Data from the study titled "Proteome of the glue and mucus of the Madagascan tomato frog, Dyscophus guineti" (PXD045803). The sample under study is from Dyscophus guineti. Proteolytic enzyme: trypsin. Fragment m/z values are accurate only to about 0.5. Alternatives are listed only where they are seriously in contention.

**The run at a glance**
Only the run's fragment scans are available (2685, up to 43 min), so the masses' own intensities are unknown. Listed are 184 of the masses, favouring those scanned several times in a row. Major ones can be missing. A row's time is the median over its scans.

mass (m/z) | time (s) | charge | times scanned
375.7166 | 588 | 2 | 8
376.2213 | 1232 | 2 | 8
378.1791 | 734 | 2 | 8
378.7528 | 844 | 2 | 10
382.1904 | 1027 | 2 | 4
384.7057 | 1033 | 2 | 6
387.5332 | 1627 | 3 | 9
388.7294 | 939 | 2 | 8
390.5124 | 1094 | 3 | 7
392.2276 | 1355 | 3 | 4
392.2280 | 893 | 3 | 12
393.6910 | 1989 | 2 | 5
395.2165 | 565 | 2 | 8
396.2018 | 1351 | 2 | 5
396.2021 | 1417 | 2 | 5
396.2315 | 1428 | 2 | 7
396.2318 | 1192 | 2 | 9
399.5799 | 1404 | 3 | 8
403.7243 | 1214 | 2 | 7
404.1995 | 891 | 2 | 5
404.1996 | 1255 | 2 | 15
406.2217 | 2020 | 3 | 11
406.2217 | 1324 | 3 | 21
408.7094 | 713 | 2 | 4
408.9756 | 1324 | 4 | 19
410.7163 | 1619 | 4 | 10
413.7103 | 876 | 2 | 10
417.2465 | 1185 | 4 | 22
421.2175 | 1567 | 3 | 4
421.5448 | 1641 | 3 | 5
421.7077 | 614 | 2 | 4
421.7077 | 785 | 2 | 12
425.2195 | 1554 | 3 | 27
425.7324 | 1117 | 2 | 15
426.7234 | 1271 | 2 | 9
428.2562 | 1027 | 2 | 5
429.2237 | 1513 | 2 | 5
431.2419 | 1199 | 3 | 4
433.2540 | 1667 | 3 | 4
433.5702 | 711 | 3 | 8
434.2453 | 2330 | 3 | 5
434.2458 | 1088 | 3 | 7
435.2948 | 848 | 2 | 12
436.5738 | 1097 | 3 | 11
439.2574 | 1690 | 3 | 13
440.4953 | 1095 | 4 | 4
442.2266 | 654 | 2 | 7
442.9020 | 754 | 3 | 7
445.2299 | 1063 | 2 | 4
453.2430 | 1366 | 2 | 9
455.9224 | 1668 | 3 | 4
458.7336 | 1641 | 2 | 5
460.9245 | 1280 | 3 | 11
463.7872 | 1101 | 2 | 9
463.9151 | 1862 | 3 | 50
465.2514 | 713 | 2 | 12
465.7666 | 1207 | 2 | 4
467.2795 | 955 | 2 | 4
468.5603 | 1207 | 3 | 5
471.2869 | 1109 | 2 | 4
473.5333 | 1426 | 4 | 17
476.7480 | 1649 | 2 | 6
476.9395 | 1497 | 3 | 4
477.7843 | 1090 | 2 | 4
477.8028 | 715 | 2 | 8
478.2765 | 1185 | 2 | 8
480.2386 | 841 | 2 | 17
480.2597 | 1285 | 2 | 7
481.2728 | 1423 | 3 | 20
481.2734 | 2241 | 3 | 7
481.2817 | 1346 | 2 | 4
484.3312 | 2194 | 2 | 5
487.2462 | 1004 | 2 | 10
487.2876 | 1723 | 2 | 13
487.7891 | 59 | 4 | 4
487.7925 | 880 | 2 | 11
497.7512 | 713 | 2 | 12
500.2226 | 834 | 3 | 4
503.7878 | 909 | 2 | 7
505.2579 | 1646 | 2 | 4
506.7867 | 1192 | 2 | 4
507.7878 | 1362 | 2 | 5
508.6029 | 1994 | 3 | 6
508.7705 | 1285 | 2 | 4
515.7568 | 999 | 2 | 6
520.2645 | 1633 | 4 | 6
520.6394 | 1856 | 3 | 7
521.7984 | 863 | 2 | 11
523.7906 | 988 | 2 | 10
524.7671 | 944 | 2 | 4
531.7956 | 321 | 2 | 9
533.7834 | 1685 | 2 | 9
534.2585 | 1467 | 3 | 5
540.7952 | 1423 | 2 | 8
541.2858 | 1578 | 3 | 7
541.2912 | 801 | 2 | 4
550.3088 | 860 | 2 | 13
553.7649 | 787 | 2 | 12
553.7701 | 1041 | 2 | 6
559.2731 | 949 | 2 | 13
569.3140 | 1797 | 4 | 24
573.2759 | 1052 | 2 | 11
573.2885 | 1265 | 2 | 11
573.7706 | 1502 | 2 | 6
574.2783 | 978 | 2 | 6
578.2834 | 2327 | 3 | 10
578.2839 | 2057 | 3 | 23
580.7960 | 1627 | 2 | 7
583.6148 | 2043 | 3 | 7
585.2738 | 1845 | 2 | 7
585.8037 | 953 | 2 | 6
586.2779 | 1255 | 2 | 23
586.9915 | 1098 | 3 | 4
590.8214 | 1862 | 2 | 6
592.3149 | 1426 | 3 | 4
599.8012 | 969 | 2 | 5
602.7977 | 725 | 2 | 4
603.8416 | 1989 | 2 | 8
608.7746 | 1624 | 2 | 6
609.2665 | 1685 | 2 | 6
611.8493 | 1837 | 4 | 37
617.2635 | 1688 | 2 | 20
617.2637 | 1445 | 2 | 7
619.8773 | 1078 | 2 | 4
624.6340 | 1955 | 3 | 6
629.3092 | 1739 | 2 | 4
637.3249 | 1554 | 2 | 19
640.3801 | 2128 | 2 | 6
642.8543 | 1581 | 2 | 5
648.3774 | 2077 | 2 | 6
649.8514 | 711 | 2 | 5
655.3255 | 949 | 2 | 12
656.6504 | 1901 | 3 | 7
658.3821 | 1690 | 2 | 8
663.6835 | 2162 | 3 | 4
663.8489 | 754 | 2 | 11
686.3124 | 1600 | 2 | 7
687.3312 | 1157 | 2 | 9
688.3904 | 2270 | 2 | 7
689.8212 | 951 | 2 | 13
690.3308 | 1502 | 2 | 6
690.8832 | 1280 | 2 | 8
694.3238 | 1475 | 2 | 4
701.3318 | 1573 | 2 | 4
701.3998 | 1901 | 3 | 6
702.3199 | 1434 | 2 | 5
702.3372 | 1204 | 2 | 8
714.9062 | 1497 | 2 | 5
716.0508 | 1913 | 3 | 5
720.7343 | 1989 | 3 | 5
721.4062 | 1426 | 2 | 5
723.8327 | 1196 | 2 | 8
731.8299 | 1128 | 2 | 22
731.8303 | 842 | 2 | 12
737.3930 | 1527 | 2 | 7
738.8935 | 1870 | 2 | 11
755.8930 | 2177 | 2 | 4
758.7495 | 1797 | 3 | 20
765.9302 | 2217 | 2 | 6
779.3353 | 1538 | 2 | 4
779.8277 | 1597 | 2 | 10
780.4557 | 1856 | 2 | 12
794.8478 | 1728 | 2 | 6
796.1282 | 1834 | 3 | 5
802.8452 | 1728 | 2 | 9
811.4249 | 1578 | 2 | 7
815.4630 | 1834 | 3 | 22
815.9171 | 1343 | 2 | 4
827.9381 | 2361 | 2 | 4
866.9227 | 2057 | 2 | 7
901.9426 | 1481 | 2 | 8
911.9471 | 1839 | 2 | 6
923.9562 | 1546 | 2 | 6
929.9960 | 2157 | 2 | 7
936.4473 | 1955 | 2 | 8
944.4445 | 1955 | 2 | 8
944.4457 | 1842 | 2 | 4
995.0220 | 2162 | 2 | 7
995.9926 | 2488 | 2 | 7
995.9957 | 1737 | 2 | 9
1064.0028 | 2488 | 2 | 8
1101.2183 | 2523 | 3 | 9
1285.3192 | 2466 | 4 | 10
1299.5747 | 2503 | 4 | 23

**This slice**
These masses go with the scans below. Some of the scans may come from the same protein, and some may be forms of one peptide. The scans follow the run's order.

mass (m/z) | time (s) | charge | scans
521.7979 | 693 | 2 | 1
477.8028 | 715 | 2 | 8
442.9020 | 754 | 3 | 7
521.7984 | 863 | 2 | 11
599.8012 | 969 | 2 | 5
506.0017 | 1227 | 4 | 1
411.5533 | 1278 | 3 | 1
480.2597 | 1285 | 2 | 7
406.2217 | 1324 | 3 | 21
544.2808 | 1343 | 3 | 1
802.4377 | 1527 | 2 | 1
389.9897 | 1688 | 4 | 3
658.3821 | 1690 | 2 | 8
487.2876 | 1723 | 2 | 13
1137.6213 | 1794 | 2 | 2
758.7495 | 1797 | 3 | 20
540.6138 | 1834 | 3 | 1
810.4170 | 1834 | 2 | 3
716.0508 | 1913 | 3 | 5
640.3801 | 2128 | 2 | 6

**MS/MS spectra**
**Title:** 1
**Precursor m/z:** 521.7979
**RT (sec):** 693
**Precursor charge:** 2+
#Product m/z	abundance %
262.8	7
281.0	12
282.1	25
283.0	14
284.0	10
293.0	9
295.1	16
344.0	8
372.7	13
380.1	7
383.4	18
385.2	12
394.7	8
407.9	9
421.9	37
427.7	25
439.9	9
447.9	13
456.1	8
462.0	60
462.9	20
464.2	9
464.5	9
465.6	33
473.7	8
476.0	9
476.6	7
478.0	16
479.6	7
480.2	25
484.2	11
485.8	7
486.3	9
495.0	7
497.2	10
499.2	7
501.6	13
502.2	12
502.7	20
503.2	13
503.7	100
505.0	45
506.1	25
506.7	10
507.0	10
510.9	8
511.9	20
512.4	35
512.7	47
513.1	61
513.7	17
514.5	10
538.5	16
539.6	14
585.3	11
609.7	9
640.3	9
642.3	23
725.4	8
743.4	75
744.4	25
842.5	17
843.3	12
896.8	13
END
Ions assigned: 385.2 y3 +THK; 484.2 y4 +V; 585.3 y5 +T; 642.3 y6 +G; 743.4 y7 +T; 842.5 y8 +V; 421.9 y8^2; 465.6 y9^2 +S; 282.1 b3-18; 383.4 b4-18; 640.3 b7-18; 513.1 precursor-18^2; 744.4 y7 isotope
Candidates:
1. ISVTGTVTHK | 99%
Source protein: PRIT domain-containing protein (A0AAU7BBB6, Dyscophus guineti)

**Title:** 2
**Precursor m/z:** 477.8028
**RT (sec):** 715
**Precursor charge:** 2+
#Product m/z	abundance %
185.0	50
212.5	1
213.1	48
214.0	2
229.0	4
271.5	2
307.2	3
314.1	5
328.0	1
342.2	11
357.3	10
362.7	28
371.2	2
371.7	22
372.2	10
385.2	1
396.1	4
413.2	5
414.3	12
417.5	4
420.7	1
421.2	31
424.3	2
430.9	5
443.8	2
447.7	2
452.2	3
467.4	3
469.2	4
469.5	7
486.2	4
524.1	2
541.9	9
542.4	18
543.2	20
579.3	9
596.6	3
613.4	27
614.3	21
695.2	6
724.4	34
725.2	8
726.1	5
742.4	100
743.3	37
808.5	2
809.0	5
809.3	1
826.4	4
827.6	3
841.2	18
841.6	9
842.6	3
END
Ions assigned: 357.3 y3 +PLK; 542.4 y5 +GK; 613.4 y6 +A; 307.2 y6^2; 742.4 y7 +E; 371.7 y7^2; 841.6 y8 +V; 421.2 y8^2; 213.1 b2 +IV; 342.2 b3 +E; 413.2 b4 +A; 695.2 b7 +GKP; 808.5 b8 +L; 362.7 y7-18^2; 452.2 b5-18; 185.0 a2; 314.1 a3; 743.3 y7 isotope; 842.6 y8 isotope
Candidates:
1. IVEAGKPLK | 99%
Source protein: PRIT domain-containing protein (A0AAU7BBB6, Dyscophus guineti)

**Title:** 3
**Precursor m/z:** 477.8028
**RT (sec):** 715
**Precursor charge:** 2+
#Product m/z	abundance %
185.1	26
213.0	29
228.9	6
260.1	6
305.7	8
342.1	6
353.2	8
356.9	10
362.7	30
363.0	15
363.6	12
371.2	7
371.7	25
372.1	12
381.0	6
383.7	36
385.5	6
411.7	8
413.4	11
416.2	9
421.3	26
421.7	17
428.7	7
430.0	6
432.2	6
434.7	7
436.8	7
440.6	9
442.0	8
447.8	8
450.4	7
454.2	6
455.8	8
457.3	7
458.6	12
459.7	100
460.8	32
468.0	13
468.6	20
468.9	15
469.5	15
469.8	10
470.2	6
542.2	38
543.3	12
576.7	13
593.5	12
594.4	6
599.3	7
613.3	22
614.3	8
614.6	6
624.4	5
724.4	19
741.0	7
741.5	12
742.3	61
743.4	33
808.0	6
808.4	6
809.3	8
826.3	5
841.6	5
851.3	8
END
The same precursor as scan 2 and at about the same time. Recurring here: that scan's b3, b8, y3, y5, y6, y7, y7^2 and y8^2.
Ions assigned: 260.1 y2 +LK; 356.9 y3 +P; 542.2 y5 +GK; 613.3 y6 +A; 742.3 y7 +E; 371.7 y7^2; 421.3 y8^2 +V; 213.0 b2 +IV; 342.1 b3 +E; 808.4 b8; 724.4 y7-18; 185.1 a2; 468.6 precursor-18^2; 543.3 y5 isotope; 614.3 y6 isotope; 743.4 y7 isotope
Candidates:
1. IVEAGKPLK | 99%
Source protein: PRIT domain-containing protein (A0AAU7BBB6, Dyscophus guineti)

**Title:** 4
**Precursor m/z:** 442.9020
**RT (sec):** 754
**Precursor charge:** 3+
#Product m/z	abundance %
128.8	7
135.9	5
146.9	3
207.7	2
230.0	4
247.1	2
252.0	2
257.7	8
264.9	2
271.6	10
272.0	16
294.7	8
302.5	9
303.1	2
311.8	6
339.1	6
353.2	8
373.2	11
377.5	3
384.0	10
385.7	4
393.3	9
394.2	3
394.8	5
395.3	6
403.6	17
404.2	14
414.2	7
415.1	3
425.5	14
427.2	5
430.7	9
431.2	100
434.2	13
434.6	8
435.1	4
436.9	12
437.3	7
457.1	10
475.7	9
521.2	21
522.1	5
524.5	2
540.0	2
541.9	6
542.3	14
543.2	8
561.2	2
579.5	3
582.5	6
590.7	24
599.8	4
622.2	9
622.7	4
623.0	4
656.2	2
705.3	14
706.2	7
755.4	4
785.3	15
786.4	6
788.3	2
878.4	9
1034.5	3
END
Ions assigned: 434.2 y4; 521.2 y5 +S; 622.2 y6 +T; 311.8 y6^2; 785.3 y7 +Y; 393.3 y7^2; 457.1 y8^2 +Q; 599.8 y11^2 +TAI; 230.0 b2 +KT; 414.2 b4 +AI; 207.7 b4^2; 542.3 b5 +Q; 272.0 b5^2; 705.3 b6 +Y; 353.2 b6^2; 403.6 b7^2 +T; 475.7 b9^2 +SG; 788.3 b7-18; 1034.5 b10-17; 590.7 b11^2 or y11-18^2; 436.9 precursor-18^3; 522.1 y5 isotope; 706.2 b6 isotope; 786.4 y7 isotope
Candidates:
1. KTAIQYTSGTEK | 99%
Source protein: PRIT domain-containing protein (A0AAU7BBB6, Dyscophus guineti)

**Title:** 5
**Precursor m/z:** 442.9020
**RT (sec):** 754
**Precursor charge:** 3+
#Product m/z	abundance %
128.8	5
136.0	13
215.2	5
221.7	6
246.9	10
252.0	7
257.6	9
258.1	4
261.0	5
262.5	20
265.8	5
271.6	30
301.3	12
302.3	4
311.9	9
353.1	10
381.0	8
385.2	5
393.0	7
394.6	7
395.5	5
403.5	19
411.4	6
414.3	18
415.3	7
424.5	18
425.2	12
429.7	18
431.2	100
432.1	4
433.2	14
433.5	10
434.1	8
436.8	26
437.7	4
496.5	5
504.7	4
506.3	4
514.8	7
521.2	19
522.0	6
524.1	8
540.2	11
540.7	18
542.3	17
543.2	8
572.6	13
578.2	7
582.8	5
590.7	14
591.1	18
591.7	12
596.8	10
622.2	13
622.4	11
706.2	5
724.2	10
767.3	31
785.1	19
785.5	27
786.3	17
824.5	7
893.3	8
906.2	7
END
The same precursor as scan 4 and at about the same time. Shared peaks include that scan's b4, b5, b5^2, b6^2, y5, y6, y6^2 and y7.
Ions assigned: 521.2 y5; 622.2 y6 +T; 311.9 y6^2; 785.5 y7 +Y; 301.3 b3 +KTA; 414.3 b4 +I; 542.3 b5 +Q; 271.6 b5^2; 353.1 b6^2 +Y; 893.3 b8 +TS; 258.1 y2-18; 590.7 b11^2 or y11-18^2; 136.0 imm Y; 415.3 b4 isotope; 522.0 y5 isotope; 543.2 b5 isotope
Candidates:
1. KTAIQYTSGTEK | 99%
Source protein: PRIT domain-containing protein (A0AAU7BBB6, Dyscophus guineti)

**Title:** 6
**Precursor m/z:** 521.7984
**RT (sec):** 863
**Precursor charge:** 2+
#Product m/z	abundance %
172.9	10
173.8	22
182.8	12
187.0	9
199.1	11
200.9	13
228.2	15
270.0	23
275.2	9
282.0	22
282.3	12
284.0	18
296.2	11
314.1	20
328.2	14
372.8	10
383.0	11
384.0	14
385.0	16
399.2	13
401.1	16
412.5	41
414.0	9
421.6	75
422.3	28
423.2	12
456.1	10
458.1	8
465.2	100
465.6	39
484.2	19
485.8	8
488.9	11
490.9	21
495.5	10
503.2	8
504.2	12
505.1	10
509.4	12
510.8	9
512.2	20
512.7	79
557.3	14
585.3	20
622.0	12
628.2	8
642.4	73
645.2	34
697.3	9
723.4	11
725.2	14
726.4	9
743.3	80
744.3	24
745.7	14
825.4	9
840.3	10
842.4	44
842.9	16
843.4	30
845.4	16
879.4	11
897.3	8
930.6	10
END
The same precursor as scan 1, but 3 min later. Recurring here: scan 1's y3, y4, y5, y6, y7, y8, y8^2 and y9^2.
Ions assigned: 284.0 y2 +HK; 385.0 y3 +T; 484.2 y4 +V; 585.3 y5 +T; 642.4 y6 +G; 743.3 y7 +T; 842.4 y8 +V; 421.6 y8^2; 465.2 y9^2 +S; 200.9 b2 +IS; 401.1 b4 +VT; 458.1 b5 +G; 282.0 b3-18; 383.0 b4-18; 172.9 a2; 512.7 precursor-18^2; 744.3 y7 isotope
Candidates:
1. ISVTGTVTHK | 99%
Source protein: PRIT domain-containing protein (A0AAU7BBB6, Dyscophus guineti)

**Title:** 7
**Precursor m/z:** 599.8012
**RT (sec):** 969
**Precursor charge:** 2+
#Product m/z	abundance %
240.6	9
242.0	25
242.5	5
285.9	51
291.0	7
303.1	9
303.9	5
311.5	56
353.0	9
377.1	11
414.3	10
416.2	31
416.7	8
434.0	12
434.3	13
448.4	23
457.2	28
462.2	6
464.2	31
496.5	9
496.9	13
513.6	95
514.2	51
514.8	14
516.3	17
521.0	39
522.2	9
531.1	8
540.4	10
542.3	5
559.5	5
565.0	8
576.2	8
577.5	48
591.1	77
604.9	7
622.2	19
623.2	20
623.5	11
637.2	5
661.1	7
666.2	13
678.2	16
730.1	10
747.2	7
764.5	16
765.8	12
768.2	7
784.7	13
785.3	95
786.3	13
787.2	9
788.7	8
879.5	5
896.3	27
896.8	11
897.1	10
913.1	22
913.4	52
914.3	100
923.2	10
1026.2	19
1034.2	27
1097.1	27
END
Relative to scan 4, this peptide measures about 128.10 Da lighter. The peaks in common include scan 4's y4, y5, y6, y6^2, y7 and y8^2. Shifted by that mass: that scan's b4 to 285.9 (b3 here), b5 to 414.3 (b4 here).
Ions assigned: 377.1 y3 +TEK; 434.0 y4 +G; 521.0 y5 +S; 622.2 y6 +T; 311.5 y6^2; 785.3 y7 +Y; 913.4 y8 +Q; 457.2 y8^2; 1026.2 y9 +I; 513.6 y9^2; 285.9 b3 +TAI; 414.3 b4 +Q; 678.2 b6 +YT; 923.2 b9 +SGT; 768.2 y7-17; 896.3 y8-17; 661.1 b6-17; 747.2 b7-18; 1034.2 b10-18; 591.1 precursor-18^2; 522.2 y5 isotope; 786.3 y7 isotope
Candidates:
1. TAIQYTSGTEK | 99%
Source protein: PRIT domain-containing protein (A0AAU7BBB6, Dyscophus guineti)

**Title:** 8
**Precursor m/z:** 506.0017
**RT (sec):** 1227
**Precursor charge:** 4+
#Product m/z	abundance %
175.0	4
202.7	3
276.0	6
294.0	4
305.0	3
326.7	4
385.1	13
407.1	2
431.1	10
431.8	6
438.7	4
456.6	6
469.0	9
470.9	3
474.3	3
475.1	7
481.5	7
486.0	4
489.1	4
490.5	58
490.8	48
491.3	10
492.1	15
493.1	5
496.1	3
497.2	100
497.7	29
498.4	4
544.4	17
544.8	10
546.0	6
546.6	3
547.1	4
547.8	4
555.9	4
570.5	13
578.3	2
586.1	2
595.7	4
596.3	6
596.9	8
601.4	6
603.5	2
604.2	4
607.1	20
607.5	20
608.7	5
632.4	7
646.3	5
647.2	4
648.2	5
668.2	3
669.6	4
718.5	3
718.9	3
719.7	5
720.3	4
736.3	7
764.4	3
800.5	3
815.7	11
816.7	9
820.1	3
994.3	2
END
Ions assigned: 294.0 y2 +M[Oxidation]K; 595.7 y10^2; 469.0 y12^3 +IT; 815.7 y14^2 +PE; 544.4 y14^3; 607.5 b12-18^2
Candidates:
1. TTSTPEITVDGERPKDM[Oxidation]K | 90%
Source protein: PRIT domain-containing protein (A0AAU7BBB6, Dyscophus guineti)

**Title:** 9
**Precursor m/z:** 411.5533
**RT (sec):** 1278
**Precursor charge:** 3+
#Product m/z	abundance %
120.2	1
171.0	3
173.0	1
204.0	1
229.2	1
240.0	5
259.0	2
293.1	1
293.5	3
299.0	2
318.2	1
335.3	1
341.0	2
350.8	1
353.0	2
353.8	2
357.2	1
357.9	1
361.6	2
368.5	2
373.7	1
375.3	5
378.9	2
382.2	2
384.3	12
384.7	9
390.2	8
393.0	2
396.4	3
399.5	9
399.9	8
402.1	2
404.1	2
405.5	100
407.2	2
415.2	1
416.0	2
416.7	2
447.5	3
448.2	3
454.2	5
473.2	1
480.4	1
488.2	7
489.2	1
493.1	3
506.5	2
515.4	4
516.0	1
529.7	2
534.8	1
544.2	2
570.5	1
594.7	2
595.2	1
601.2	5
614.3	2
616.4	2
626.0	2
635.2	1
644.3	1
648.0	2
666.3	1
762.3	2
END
Ions assigned: 341.0 y3 +HGK; 454.2 y4 +L; 601.2 y5 +M[Oxidation]; 488.2 y8^2 +FQV; 390.2 b6^2; 240.0 b2-18; 614.3 b5-18; 405.5 precursor-18^3
Candidates:
1. EKFQVM[Oxidation]LHGK | 99%
Source protein: PRIT domain-containing protein (A0AAU7BBB6, Dyscophus guineti)

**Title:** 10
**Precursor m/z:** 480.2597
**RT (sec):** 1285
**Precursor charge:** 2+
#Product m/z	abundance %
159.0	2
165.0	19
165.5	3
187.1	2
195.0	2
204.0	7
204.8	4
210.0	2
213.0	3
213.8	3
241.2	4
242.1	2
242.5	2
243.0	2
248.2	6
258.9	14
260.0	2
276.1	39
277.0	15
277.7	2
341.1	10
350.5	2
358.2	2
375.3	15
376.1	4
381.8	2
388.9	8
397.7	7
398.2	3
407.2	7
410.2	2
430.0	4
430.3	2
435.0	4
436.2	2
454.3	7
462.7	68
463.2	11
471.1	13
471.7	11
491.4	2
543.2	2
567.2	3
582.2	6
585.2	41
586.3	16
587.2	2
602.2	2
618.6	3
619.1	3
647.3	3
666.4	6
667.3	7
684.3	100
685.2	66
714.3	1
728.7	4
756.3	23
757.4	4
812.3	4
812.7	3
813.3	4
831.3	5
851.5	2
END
Ions assigned: 204.0 y2 +GK; 341.1 y3 +H; 454.3 y4 +L; 585.2 y5 +M; 684.3 y6 +V; 276.1 b2 +FQ; 375.3 b3 +V; 756.3 b6 +MLH; 666.4 y6-18; 667.3 y6-17; 258.9 b2-17; 358.2 b3-17; 248.2 a2; 471.1 precursor-18^2; 376.1 b3 isotope; 586.3 y5 isotope; 757.4 b6 isotope
Candidates:
1. FQVMLHGK | 99%
Source protein: PRIT domain-containing protein (A0AAU7BBB6, Dyscophus guineti)

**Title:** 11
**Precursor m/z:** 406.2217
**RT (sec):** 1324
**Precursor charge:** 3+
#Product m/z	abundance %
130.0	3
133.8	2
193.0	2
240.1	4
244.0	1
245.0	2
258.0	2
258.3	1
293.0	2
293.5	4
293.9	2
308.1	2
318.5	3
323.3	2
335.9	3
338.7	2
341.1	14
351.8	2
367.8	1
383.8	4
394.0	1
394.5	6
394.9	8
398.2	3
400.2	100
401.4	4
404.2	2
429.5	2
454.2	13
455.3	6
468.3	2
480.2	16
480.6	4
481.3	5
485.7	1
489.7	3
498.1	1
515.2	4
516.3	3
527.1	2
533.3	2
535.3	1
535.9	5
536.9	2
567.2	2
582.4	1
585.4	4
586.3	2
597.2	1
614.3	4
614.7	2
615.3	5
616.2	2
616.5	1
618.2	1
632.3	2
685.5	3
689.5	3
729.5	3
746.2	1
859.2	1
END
Compared with scan 9, the neutral mass is about 15.99 Da lighter. The peaks in common include scan 9's y3 and y4. Moved by the same mass, divided by the ion's charge: scan 9's y5 to 585.4, y8^2 to 480.2.
Ions assigned: 341.1 y3 +HGK; 454.2 y4 +L; 585.4 y5 +M; 480.2 y8^2 +FQV; 258.0 b2 +EK; 240.1 b2-18; 515.2 b4-18; 614.3 b5-18; 400.2 precursor-18^3; 455.3 y4 isotope; 586.3 y5 isotope
Candidates:
1. EKFQVMLHGK | 99%
Source protein: PRIT domain-containing protein (A0AAU7BBB6, Dyscophus guineti)

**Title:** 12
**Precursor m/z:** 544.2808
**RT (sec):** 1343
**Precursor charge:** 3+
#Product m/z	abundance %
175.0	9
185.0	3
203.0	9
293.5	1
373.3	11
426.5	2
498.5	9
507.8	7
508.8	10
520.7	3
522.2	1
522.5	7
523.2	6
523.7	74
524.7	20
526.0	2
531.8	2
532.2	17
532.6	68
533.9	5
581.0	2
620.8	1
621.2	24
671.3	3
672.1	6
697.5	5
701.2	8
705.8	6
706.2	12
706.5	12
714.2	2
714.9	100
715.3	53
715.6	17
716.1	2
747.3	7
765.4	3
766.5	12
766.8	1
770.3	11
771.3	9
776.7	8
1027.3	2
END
Ions assigned: 701.2 y6; 507.8 y9^2 +ITV; 621.2 y11^2 +PE; 671.3 y12^2 +T; 714.9 y13^2 +S; 765.4 y14^2 +T; 203.0 b2 +TT; 523.7 b10^2; 705.8 y13-18^2; 185.0 b2-18; 373.3 b4-18; 175.0 a2
Candidates:
1. TTSTPEITVDGERPK | 99%
Source protein: PRIT domain-containing protein (A0AAU7BBB6, Dyscophus guineti)

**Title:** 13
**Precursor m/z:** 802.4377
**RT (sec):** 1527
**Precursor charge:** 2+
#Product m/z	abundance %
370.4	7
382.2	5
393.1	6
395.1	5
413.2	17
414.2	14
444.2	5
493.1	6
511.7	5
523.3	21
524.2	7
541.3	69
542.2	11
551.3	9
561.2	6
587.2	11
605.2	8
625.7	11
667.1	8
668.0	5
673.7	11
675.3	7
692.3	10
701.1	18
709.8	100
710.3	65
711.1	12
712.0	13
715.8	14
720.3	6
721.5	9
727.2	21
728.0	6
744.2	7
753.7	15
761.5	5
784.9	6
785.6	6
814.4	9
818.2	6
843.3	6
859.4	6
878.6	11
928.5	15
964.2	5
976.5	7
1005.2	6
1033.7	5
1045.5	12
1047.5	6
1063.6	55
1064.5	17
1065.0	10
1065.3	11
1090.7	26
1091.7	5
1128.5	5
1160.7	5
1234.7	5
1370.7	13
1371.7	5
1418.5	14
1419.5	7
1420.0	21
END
Ions assigned: 444.2 y4; 541.3 y5 +P; 727.2 y7 +SV; 814.4 y8 +S; 1090.7 y10 +YL; 1234.7 y12 +GS; 1418.5 y14 +PS; 709.8 y14^2; 370.4 b4; 1063.6 b11; 1370.7 b14 +PPI; 701.1 y14-18^2; 859.4 b9-18; 1045.5 b11-18; 542.2 y5 isotope; 1064.5 b11 isotope; 1091.7 y10 isotope; 1371.7 b14 isotope; 1419.5 y14 isotope
Candidates:
1. GKPSGSYLSSVPPISK | 99%
Source protein: PRIT domain-containing protein (A0AAU7BBB6, Dyscophus guineti)

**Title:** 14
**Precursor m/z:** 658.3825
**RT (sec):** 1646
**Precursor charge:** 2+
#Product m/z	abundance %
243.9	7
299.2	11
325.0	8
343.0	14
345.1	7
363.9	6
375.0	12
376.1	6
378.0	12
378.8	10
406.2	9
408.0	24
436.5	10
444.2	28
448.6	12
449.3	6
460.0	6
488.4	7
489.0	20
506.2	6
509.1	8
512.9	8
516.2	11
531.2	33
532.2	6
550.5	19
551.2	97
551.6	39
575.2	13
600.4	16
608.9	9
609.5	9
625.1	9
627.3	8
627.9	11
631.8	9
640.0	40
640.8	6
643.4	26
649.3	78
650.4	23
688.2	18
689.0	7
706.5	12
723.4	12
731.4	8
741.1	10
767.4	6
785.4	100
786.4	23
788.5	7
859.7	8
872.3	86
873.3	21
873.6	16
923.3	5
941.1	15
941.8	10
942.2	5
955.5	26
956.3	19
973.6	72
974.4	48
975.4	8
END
Ions assigned: 375.0 y3 +ISR; 488.4 y4 +L; 575.2 y5 +S; 688.2 y6 +L; 785.4 y7 +P; 872.3 y8 +S; 973.6 y9 +T; 551.2 y10^2 +K; 608.9 y11^2 +D; 343.0 b3 +VDK; 444.2 b4 +T; 531.2 b5 +S; 243.9 y2-18; 767.4 y7-18; 955.5 y9-18; 325.0 b3-18; 723.4 b7-18; 923.3 b9-18; 649.3 precursor-18^2; 532.2 b5 isotope; 786.4 y7 isotope; 873.3 y8 isotope; 956.3 y9-18 isotope; 974.4 y9 isotope
Candidates:
1. VDKTSPLSLISR | 50%
2. VDKTSPLSIISR | 50%
Mass alone cannot separate the I and L versions.
Source protein: PRIT domain-containing protein (A0AAU7BBB6, Dyscophus guineti)

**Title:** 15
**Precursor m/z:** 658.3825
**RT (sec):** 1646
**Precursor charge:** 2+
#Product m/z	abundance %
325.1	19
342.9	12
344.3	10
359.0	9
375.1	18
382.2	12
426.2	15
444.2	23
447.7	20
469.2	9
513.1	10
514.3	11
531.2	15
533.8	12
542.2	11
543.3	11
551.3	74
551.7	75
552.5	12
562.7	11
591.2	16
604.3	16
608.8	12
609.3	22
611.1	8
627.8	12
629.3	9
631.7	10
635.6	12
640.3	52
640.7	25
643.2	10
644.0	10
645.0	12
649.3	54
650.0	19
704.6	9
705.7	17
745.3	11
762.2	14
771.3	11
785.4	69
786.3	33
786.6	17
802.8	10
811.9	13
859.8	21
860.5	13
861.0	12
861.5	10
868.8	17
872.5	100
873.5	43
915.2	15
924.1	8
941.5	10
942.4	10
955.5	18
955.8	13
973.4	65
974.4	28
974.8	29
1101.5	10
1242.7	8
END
Ions assigned: 375.1 y3 +ISR; 785.4 y7; 872.5 y8 +S; 973.4 y9 +T; 1101.5 y10 +K; 551.7 y10^2; 608.8 y11^2 +D; 444.2 b4; 531.2 b5 +S; 941.5 b9; 955.5 y9-18; 325.1 b3-18; 426.2 b4-18; 649.3 precursor-18^2; 786.3 y7 isotope; 873.5 y8 isotope; 974.4 y9 isotope
Candidates:
1. VDKTSPLSLISR | 50%
2. VDKTSPLSIISR | 50%
Mass alone cannot separate the I and L versions.
Source protein: PRIT domain-containing protein (A0AAU7BBB6, Dyscophus guineti)

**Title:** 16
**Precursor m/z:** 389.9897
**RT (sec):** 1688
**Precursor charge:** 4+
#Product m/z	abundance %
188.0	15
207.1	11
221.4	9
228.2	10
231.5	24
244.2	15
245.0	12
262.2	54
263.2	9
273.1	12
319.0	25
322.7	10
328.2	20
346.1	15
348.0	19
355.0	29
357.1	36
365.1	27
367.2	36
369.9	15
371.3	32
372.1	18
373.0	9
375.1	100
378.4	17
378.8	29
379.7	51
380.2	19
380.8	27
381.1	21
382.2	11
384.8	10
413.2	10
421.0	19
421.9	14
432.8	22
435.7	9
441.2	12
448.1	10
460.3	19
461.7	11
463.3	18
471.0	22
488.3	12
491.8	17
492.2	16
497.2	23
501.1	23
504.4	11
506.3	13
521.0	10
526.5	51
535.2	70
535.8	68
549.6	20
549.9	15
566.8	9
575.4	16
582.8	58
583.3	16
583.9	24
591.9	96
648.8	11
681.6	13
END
Ions assigned: 262.2 y2 +SR; 375.1 y3 +I; 488.3 y4 +L; 575.4 y5 +S; 491.8 b9^2; 535.2 b10^2 +S; 591.9 b11^2 +L; 582.8 b11-18^2
Candidates:
1. IKVDKTSPLSLISR | 50%
2. IKVDKTSPLSIISR | 50%
Mass alone cannot separate the I and L versions.
Source protein: PRIT domain-containing protein (A0AAU7BBB6, Dyscophus guineti)

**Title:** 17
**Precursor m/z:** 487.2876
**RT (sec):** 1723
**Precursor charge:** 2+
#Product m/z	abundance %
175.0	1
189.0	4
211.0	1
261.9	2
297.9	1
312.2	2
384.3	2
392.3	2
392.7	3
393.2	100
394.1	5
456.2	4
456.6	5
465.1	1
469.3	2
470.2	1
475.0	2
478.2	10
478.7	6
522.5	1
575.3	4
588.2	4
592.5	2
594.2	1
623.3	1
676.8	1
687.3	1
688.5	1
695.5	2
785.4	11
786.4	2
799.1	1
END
Ions assigned: 261.9 y2 +SR; 575.3 y5 +SLI; 785.4 y7 +PL; 393.2 y7^2; 189.0 b2 +TS; 478.2 precursor-18^2; 786.4 y7 isotope
Candidates:
1. TSPLSLISR | 50%
2. TSPLSIISR | 50%
Mass alone cannot separate the I and L versions.
Source protein: PRIT domain-containing protein (A0AAU7BBB6, Dyscophus guineti)

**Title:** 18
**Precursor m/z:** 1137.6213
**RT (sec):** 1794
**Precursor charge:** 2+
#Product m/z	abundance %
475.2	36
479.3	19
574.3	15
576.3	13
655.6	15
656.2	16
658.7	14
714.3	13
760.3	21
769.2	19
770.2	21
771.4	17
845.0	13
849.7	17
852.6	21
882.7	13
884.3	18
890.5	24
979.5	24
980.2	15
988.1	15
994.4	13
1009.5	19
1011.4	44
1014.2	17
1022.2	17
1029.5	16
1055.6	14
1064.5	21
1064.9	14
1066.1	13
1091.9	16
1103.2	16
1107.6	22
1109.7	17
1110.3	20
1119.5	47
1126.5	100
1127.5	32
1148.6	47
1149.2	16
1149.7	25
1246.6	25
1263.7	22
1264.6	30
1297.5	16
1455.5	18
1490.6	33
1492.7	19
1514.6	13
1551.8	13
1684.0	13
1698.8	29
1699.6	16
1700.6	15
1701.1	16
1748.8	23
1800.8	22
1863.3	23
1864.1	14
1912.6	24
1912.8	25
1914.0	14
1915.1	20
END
Ions assigned: 475.2 y4; 576.3 y5 +T; 760.3 y7 +AI; 1148.6 y10 +PYQ; 1263.7 y11 +D; 1490.6 y13 +NL; 1011.4 b9; 1126.5 b10 +D; 1514.6 b13 +PYQ; 1698.8 b15 +AI; 1912.8 b17 +TI; 994.4 b9-17; 1064.5 b19^2 or y19-18^2; 1127.5 b10 isotope; 1699.6 b15 isotope; 1914.0 b17 isotope
Candidates:
1. KGDIIKENLDPYQAITIQSK | 90%
Source protein: PRIT domain-containing protein (A0AAU7BBB6, Dyscophus guineti)

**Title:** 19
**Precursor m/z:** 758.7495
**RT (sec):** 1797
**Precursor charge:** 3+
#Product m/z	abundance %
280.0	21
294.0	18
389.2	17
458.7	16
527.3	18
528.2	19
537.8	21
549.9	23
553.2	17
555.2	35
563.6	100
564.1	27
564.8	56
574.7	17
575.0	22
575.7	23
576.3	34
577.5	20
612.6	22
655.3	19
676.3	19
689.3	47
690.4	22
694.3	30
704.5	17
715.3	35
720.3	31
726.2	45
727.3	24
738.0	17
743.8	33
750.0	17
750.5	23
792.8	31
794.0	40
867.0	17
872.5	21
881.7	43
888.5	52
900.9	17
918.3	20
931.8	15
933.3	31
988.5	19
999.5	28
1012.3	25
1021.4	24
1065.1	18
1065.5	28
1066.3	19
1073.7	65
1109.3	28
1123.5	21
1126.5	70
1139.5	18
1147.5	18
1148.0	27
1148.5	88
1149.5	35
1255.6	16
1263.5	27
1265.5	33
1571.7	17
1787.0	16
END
Same neutral mass as scan 18, at another charge and at about the same time. Shared peaks include that scan's b10, y5, y10 and y11.
Ions assigned: 576.3 y5; 689.3 y6 +I; 888.5 y8 +QA; 1148.5 y10 +PY; 575.0 y10^2; 1263.5 y11 +D; 1073.7 y19^2; 527.3 b5; 655.3 b6 +K; 1126.5 b10; 563.6 b10^2; 612.6 b11^2 +P; 694.3 b12^2 +Y; 900.9 b16^2; 1021.4 b18^2 +IQ; 690.4 y6 isotope; 1149.5 y10 isotope
Candidates:
1. KGDIIKENLDPYQAITIQSK | 99%
Source protein: PRIT domain-containing protein (A0AAU7BBB6, Dyscophus guineti)

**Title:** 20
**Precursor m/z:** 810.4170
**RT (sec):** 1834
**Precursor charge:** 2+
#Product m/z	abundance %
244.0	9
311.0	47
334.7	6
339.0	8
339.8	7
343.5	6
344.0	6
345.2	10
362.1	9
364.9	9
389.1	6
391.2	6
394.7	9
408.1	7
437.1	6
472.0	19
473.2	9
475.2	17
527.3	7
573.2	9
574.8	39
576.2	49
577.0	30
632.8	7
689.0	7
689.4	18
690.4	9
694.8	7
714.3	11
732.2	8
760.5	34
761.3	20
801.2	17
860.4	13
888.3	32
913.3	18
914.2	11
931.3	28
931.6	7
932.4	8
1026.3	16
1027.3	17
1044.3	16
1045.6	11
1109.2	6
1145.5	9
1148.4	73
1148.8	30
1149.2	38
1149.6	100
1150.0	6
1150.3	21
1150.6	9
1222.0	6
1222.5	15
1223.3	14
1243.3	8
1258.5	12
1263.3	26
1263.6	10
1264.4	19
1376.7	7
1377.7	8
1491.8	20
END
Against scan 19, this peptide measures about 654.41 Da lighter. The peaks in common include scan 19's y5, y6, y8, y10, y10^2 and y11. Moved by the same mass: scan 19's b10 to 472.0 (b4 here).
Ions assigned: 362.1 y3 +QSK; 475.2 y4 +I; 576.2 y5 +T; 689.4 y6 +I; 760.5 y7 +A; 888.3 y8 +Q; 1148.4 y10 +PY; 574.8 y10^2; 1263.6 y11 +D; 1376.7 y12 +L; 244.0 b2 +EN; 472.0 b4 +LD; 732.2 b6 +PY; 860.4 b7 +Q; 931.3 b8 +A; 1044.3 b9 +I; 1145.5 b10 +T; 1258.5 b11 +I; 344.0 y3-18; 339.0 b3-18; 714.3 b6-18; 913.3 b8-18; 1026.3 b9-18; 1027.3 b9-17; 801.2 precursor-18^2; 690.4 y6 isotope; 761.3 y7 isotope; 914.2 b8-18 isotope; 1377.7 y12 isotope
Candidates:
1. ENLDPYQAITIQSK | 99%
Source protein: PRIT domain-containing protein (A0AAU7BBB6, Dyscophus guineti)

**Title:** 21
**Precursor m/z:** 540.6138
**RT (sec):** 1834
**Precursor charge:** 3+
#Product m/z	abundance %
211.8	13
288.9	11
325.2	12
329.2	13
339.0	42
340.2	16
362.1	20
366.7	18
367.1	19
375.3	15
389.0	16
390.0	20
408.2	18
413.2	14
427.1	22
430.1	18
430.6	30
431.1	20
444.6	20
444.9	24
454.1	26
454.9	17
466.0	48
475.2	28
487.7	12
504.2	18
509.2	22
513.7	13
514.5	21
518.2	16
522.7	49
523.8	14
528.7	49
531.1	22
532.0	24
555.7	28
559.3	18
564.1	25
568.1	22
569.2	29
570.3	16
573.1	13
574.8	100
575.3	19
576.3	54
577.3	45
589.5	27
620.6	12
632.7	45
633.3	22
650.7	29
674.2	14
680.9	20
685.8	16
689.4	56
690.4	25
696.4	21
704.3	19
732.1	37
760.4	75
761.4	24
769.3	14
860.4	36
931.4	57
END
The same neutral mass as scan 20, at another charge and at about the same time. The peaks in common include that scan's b7, b8, y3, y4, y5, y6, y7 and y10^2.
Ions assigned: 362.1 y3 +QSK; 475.2 y4 +I; 576.3 y5 +T; 689.4 y6 +I; 760.4 y7 +A; 444.9 y8^2 +Q; 574.8 y10^2 +PY; 632.7 y11^2 +D; 569.2 b5; 732.1 b6 +Y; 860.4 b7 +Q; 430.6 b7^2; 931.4 b8 +A; 466.0 b8^2; 522.7 b9^2 +I; 559.3 y5-17; 454.1 b4-18; 704.3 a6; 690.4 y6 isotope; 761.4 y7 isotope
Candidates:
1. ENLDPYQAITIQSK | 99%
Source protein: PRIT domain-containing protein (A0AAU7BBB6, Dyscophus guineti)

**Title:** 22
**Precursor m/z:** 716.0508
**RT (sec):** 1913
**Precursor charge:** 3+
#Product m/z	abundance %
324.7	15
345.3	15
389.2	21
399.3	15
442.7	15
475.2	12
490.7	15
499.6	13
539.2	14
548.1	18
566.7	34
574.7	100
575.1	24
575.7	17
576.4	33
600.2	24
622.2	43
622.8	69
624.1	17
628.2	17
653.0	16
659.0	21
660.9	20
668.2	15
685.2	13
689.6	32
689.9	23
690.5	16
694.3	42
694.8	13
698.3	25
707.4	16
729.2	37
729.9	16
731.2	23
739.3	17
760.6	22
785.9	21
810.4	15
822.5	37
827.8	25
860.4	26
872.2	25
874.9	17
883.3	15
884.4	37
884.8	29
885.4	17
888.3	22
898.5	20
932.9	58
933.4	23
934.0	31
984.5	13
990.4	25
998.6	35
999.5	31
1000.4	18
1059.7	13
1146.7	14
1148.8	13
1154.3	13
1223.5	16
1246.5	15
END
Against scan 19, this peptide measures about 128.10 Da lighter. Recurring here: scan 19's y5, y6, y10 and y10^2. Moved by the same mass: that scan's b5 to 399.3 (b4 here), b10 to 998.6 (b9 here), y8 to 760.6 (y7 here).
Ions assigned: 475.2 y4; 576.4 y5 +T; 689.6 y6 +I; 760.6 y7 +A; 1148.8 y10 +PYQ; 574.7 y10^2; 810.4 y14^2; 874.9 y15^2 +K; 659.0 y17^3 +II; 399.3 b4; 998.6 b9; 694.3 b12^2 +PYQ; 729.2 b13^2 +A; 785.9 b14^2 +I; 345.3 y6^2 or y3-17
Candidates:
1. GDIIKENLDPYQAITIQSK | 99%
Source protein: PRIT domain-containing protein (A0AAU7BBB6, Dyscophus guineti)

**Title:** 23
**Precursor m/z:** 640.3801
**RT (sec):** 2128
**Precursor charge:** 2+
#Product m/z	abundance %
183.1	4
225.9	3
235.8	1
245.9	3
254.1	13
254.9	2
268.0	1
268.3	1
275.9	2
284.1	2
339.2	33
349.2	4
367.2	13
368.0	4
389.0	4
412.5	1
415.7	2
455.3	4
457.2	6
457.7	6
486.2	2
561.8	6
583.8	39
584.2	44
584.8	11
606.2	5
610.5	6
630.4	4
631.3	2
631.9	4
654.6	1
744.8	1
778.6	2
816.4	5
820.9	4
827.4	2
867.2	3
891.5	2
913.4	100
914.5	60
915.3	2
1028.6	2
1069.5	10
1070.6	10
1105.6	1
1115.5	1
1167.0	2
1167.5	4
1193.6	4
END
Ions assigned: 630.4 y5; 816.4 y6 +W; 913.4 y7 +P; 457.2 y7^2; 1069.5 y9 +GV; 584.2 y10^2 +P; 367.2 b4; 891.5 b8; 1105.6 b10 +IT; 349.2 b4-18; 183.1 a2; 339.2 a4; 368.0 b4 isotope; 631.3 y5 isotope; 914.5 y7 isotope
Candidates:
1. IPGVPWQIITR | 99%
Source protein: PRIT domain-containing protein (A0AAU7BBB6, Dyscophus guineti)

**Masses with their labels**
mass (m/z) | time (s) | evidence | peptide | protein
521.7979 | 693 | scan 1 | ISVTGTVTHK | PRIT domain-containing protein (A0AAU7BBB6)
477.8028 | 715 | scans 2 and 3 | IVEAGKPLK | PRIT domain-containing protein (A0AAU7BBB6)
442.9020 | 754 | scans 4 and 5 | KTAIQYTSGTEK | PRIT domain-containing protein (A0AAU7BBB6)
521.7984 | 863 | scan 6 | ISVTGTVTHK | PRIT domain-containing protein (A0AAU7BBB6)
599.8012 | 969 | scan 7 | TAIQYTSGTEK | PRIT domain-containing protein (A0AAU7BBB6)
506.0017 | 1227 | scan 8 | TTSTPEITVDGERPKDM[Oxidation]K | PRIT domain-containing protein (A0AAU7BBB6)
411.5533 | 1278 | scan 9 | EKFQVM[Oxidation]LHGK | PRIT domain-containing protein (A0AAU7BBB6)
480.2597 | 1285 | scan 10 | FQVMLHGK | PRIT domain-containing protein (A0AAU7BBB6)
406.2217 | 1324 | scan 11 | EKFQVMLHGK | PRIT domain-containing protein (A0AAU7BBB6)
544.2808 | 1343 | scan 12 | TTSTPEITVDGERPK | PRIT domain-containing protein (A0AAU7BBB6)
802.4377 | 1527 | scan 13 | GKPSGSYLSSVPPISK | PRIT domain-containing protein (A0AAU7BBB6)
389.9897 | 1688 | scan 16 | IKVDKTSPLSLISR (I or L uncertain) | PRIT domain-containing protein (A0AAU7BBB6)
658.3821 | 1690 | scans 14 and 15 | VDKTSPLSLISR (I or L uncertain) | PRIT domain-containing protein (A0AAU7BBB6)
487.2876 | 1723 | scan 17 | TSPLSLISR (I or L uncertain) | PRIT domain-containing protein (A0AAU7BBB6)
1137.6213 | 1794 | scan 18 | KGDIIKENLDPYQAITIQSK | PRIT domain-containing protein (A0AAU7BBB6)
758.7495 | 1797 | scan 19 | KGDIIKENLDPYQAITIQSK | PRIT domain-containing protein (A0AAU7BBB6)
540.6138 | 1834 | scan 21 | ENLDPYQAITIQSK | PRIT domain-containing protein (A0AAU7BBB6)
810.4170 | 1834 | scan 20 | ENLDPYQAITIQSK | PRIT domain-containing protein (A0AAU7BBB6)
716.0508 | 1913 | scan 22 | GDIIKENLDPYQAITIQSK | PRIT domain-containing protein (A0AAU7BBB6)
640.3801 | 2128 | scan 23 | IPGVPWQIITR | PRIT domain-containing protein (A0AAU7BBB6)

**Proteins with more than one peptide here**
- Scans 1, 2, 3, 4, 5, 6, 7, 8, 9, 10, 11, 12, 13, 14, 15, 16, 17, 18, 19, 20, 21, 22 and 23: 16 peptides of PRIT domain-containing protein (A0AAU7BBB6, Dyscophus guineti). These scans cover residues 232-241, 247-266, 333-344, 348-380, 386-401, 424-441 and 519-529 of its 3243 residues.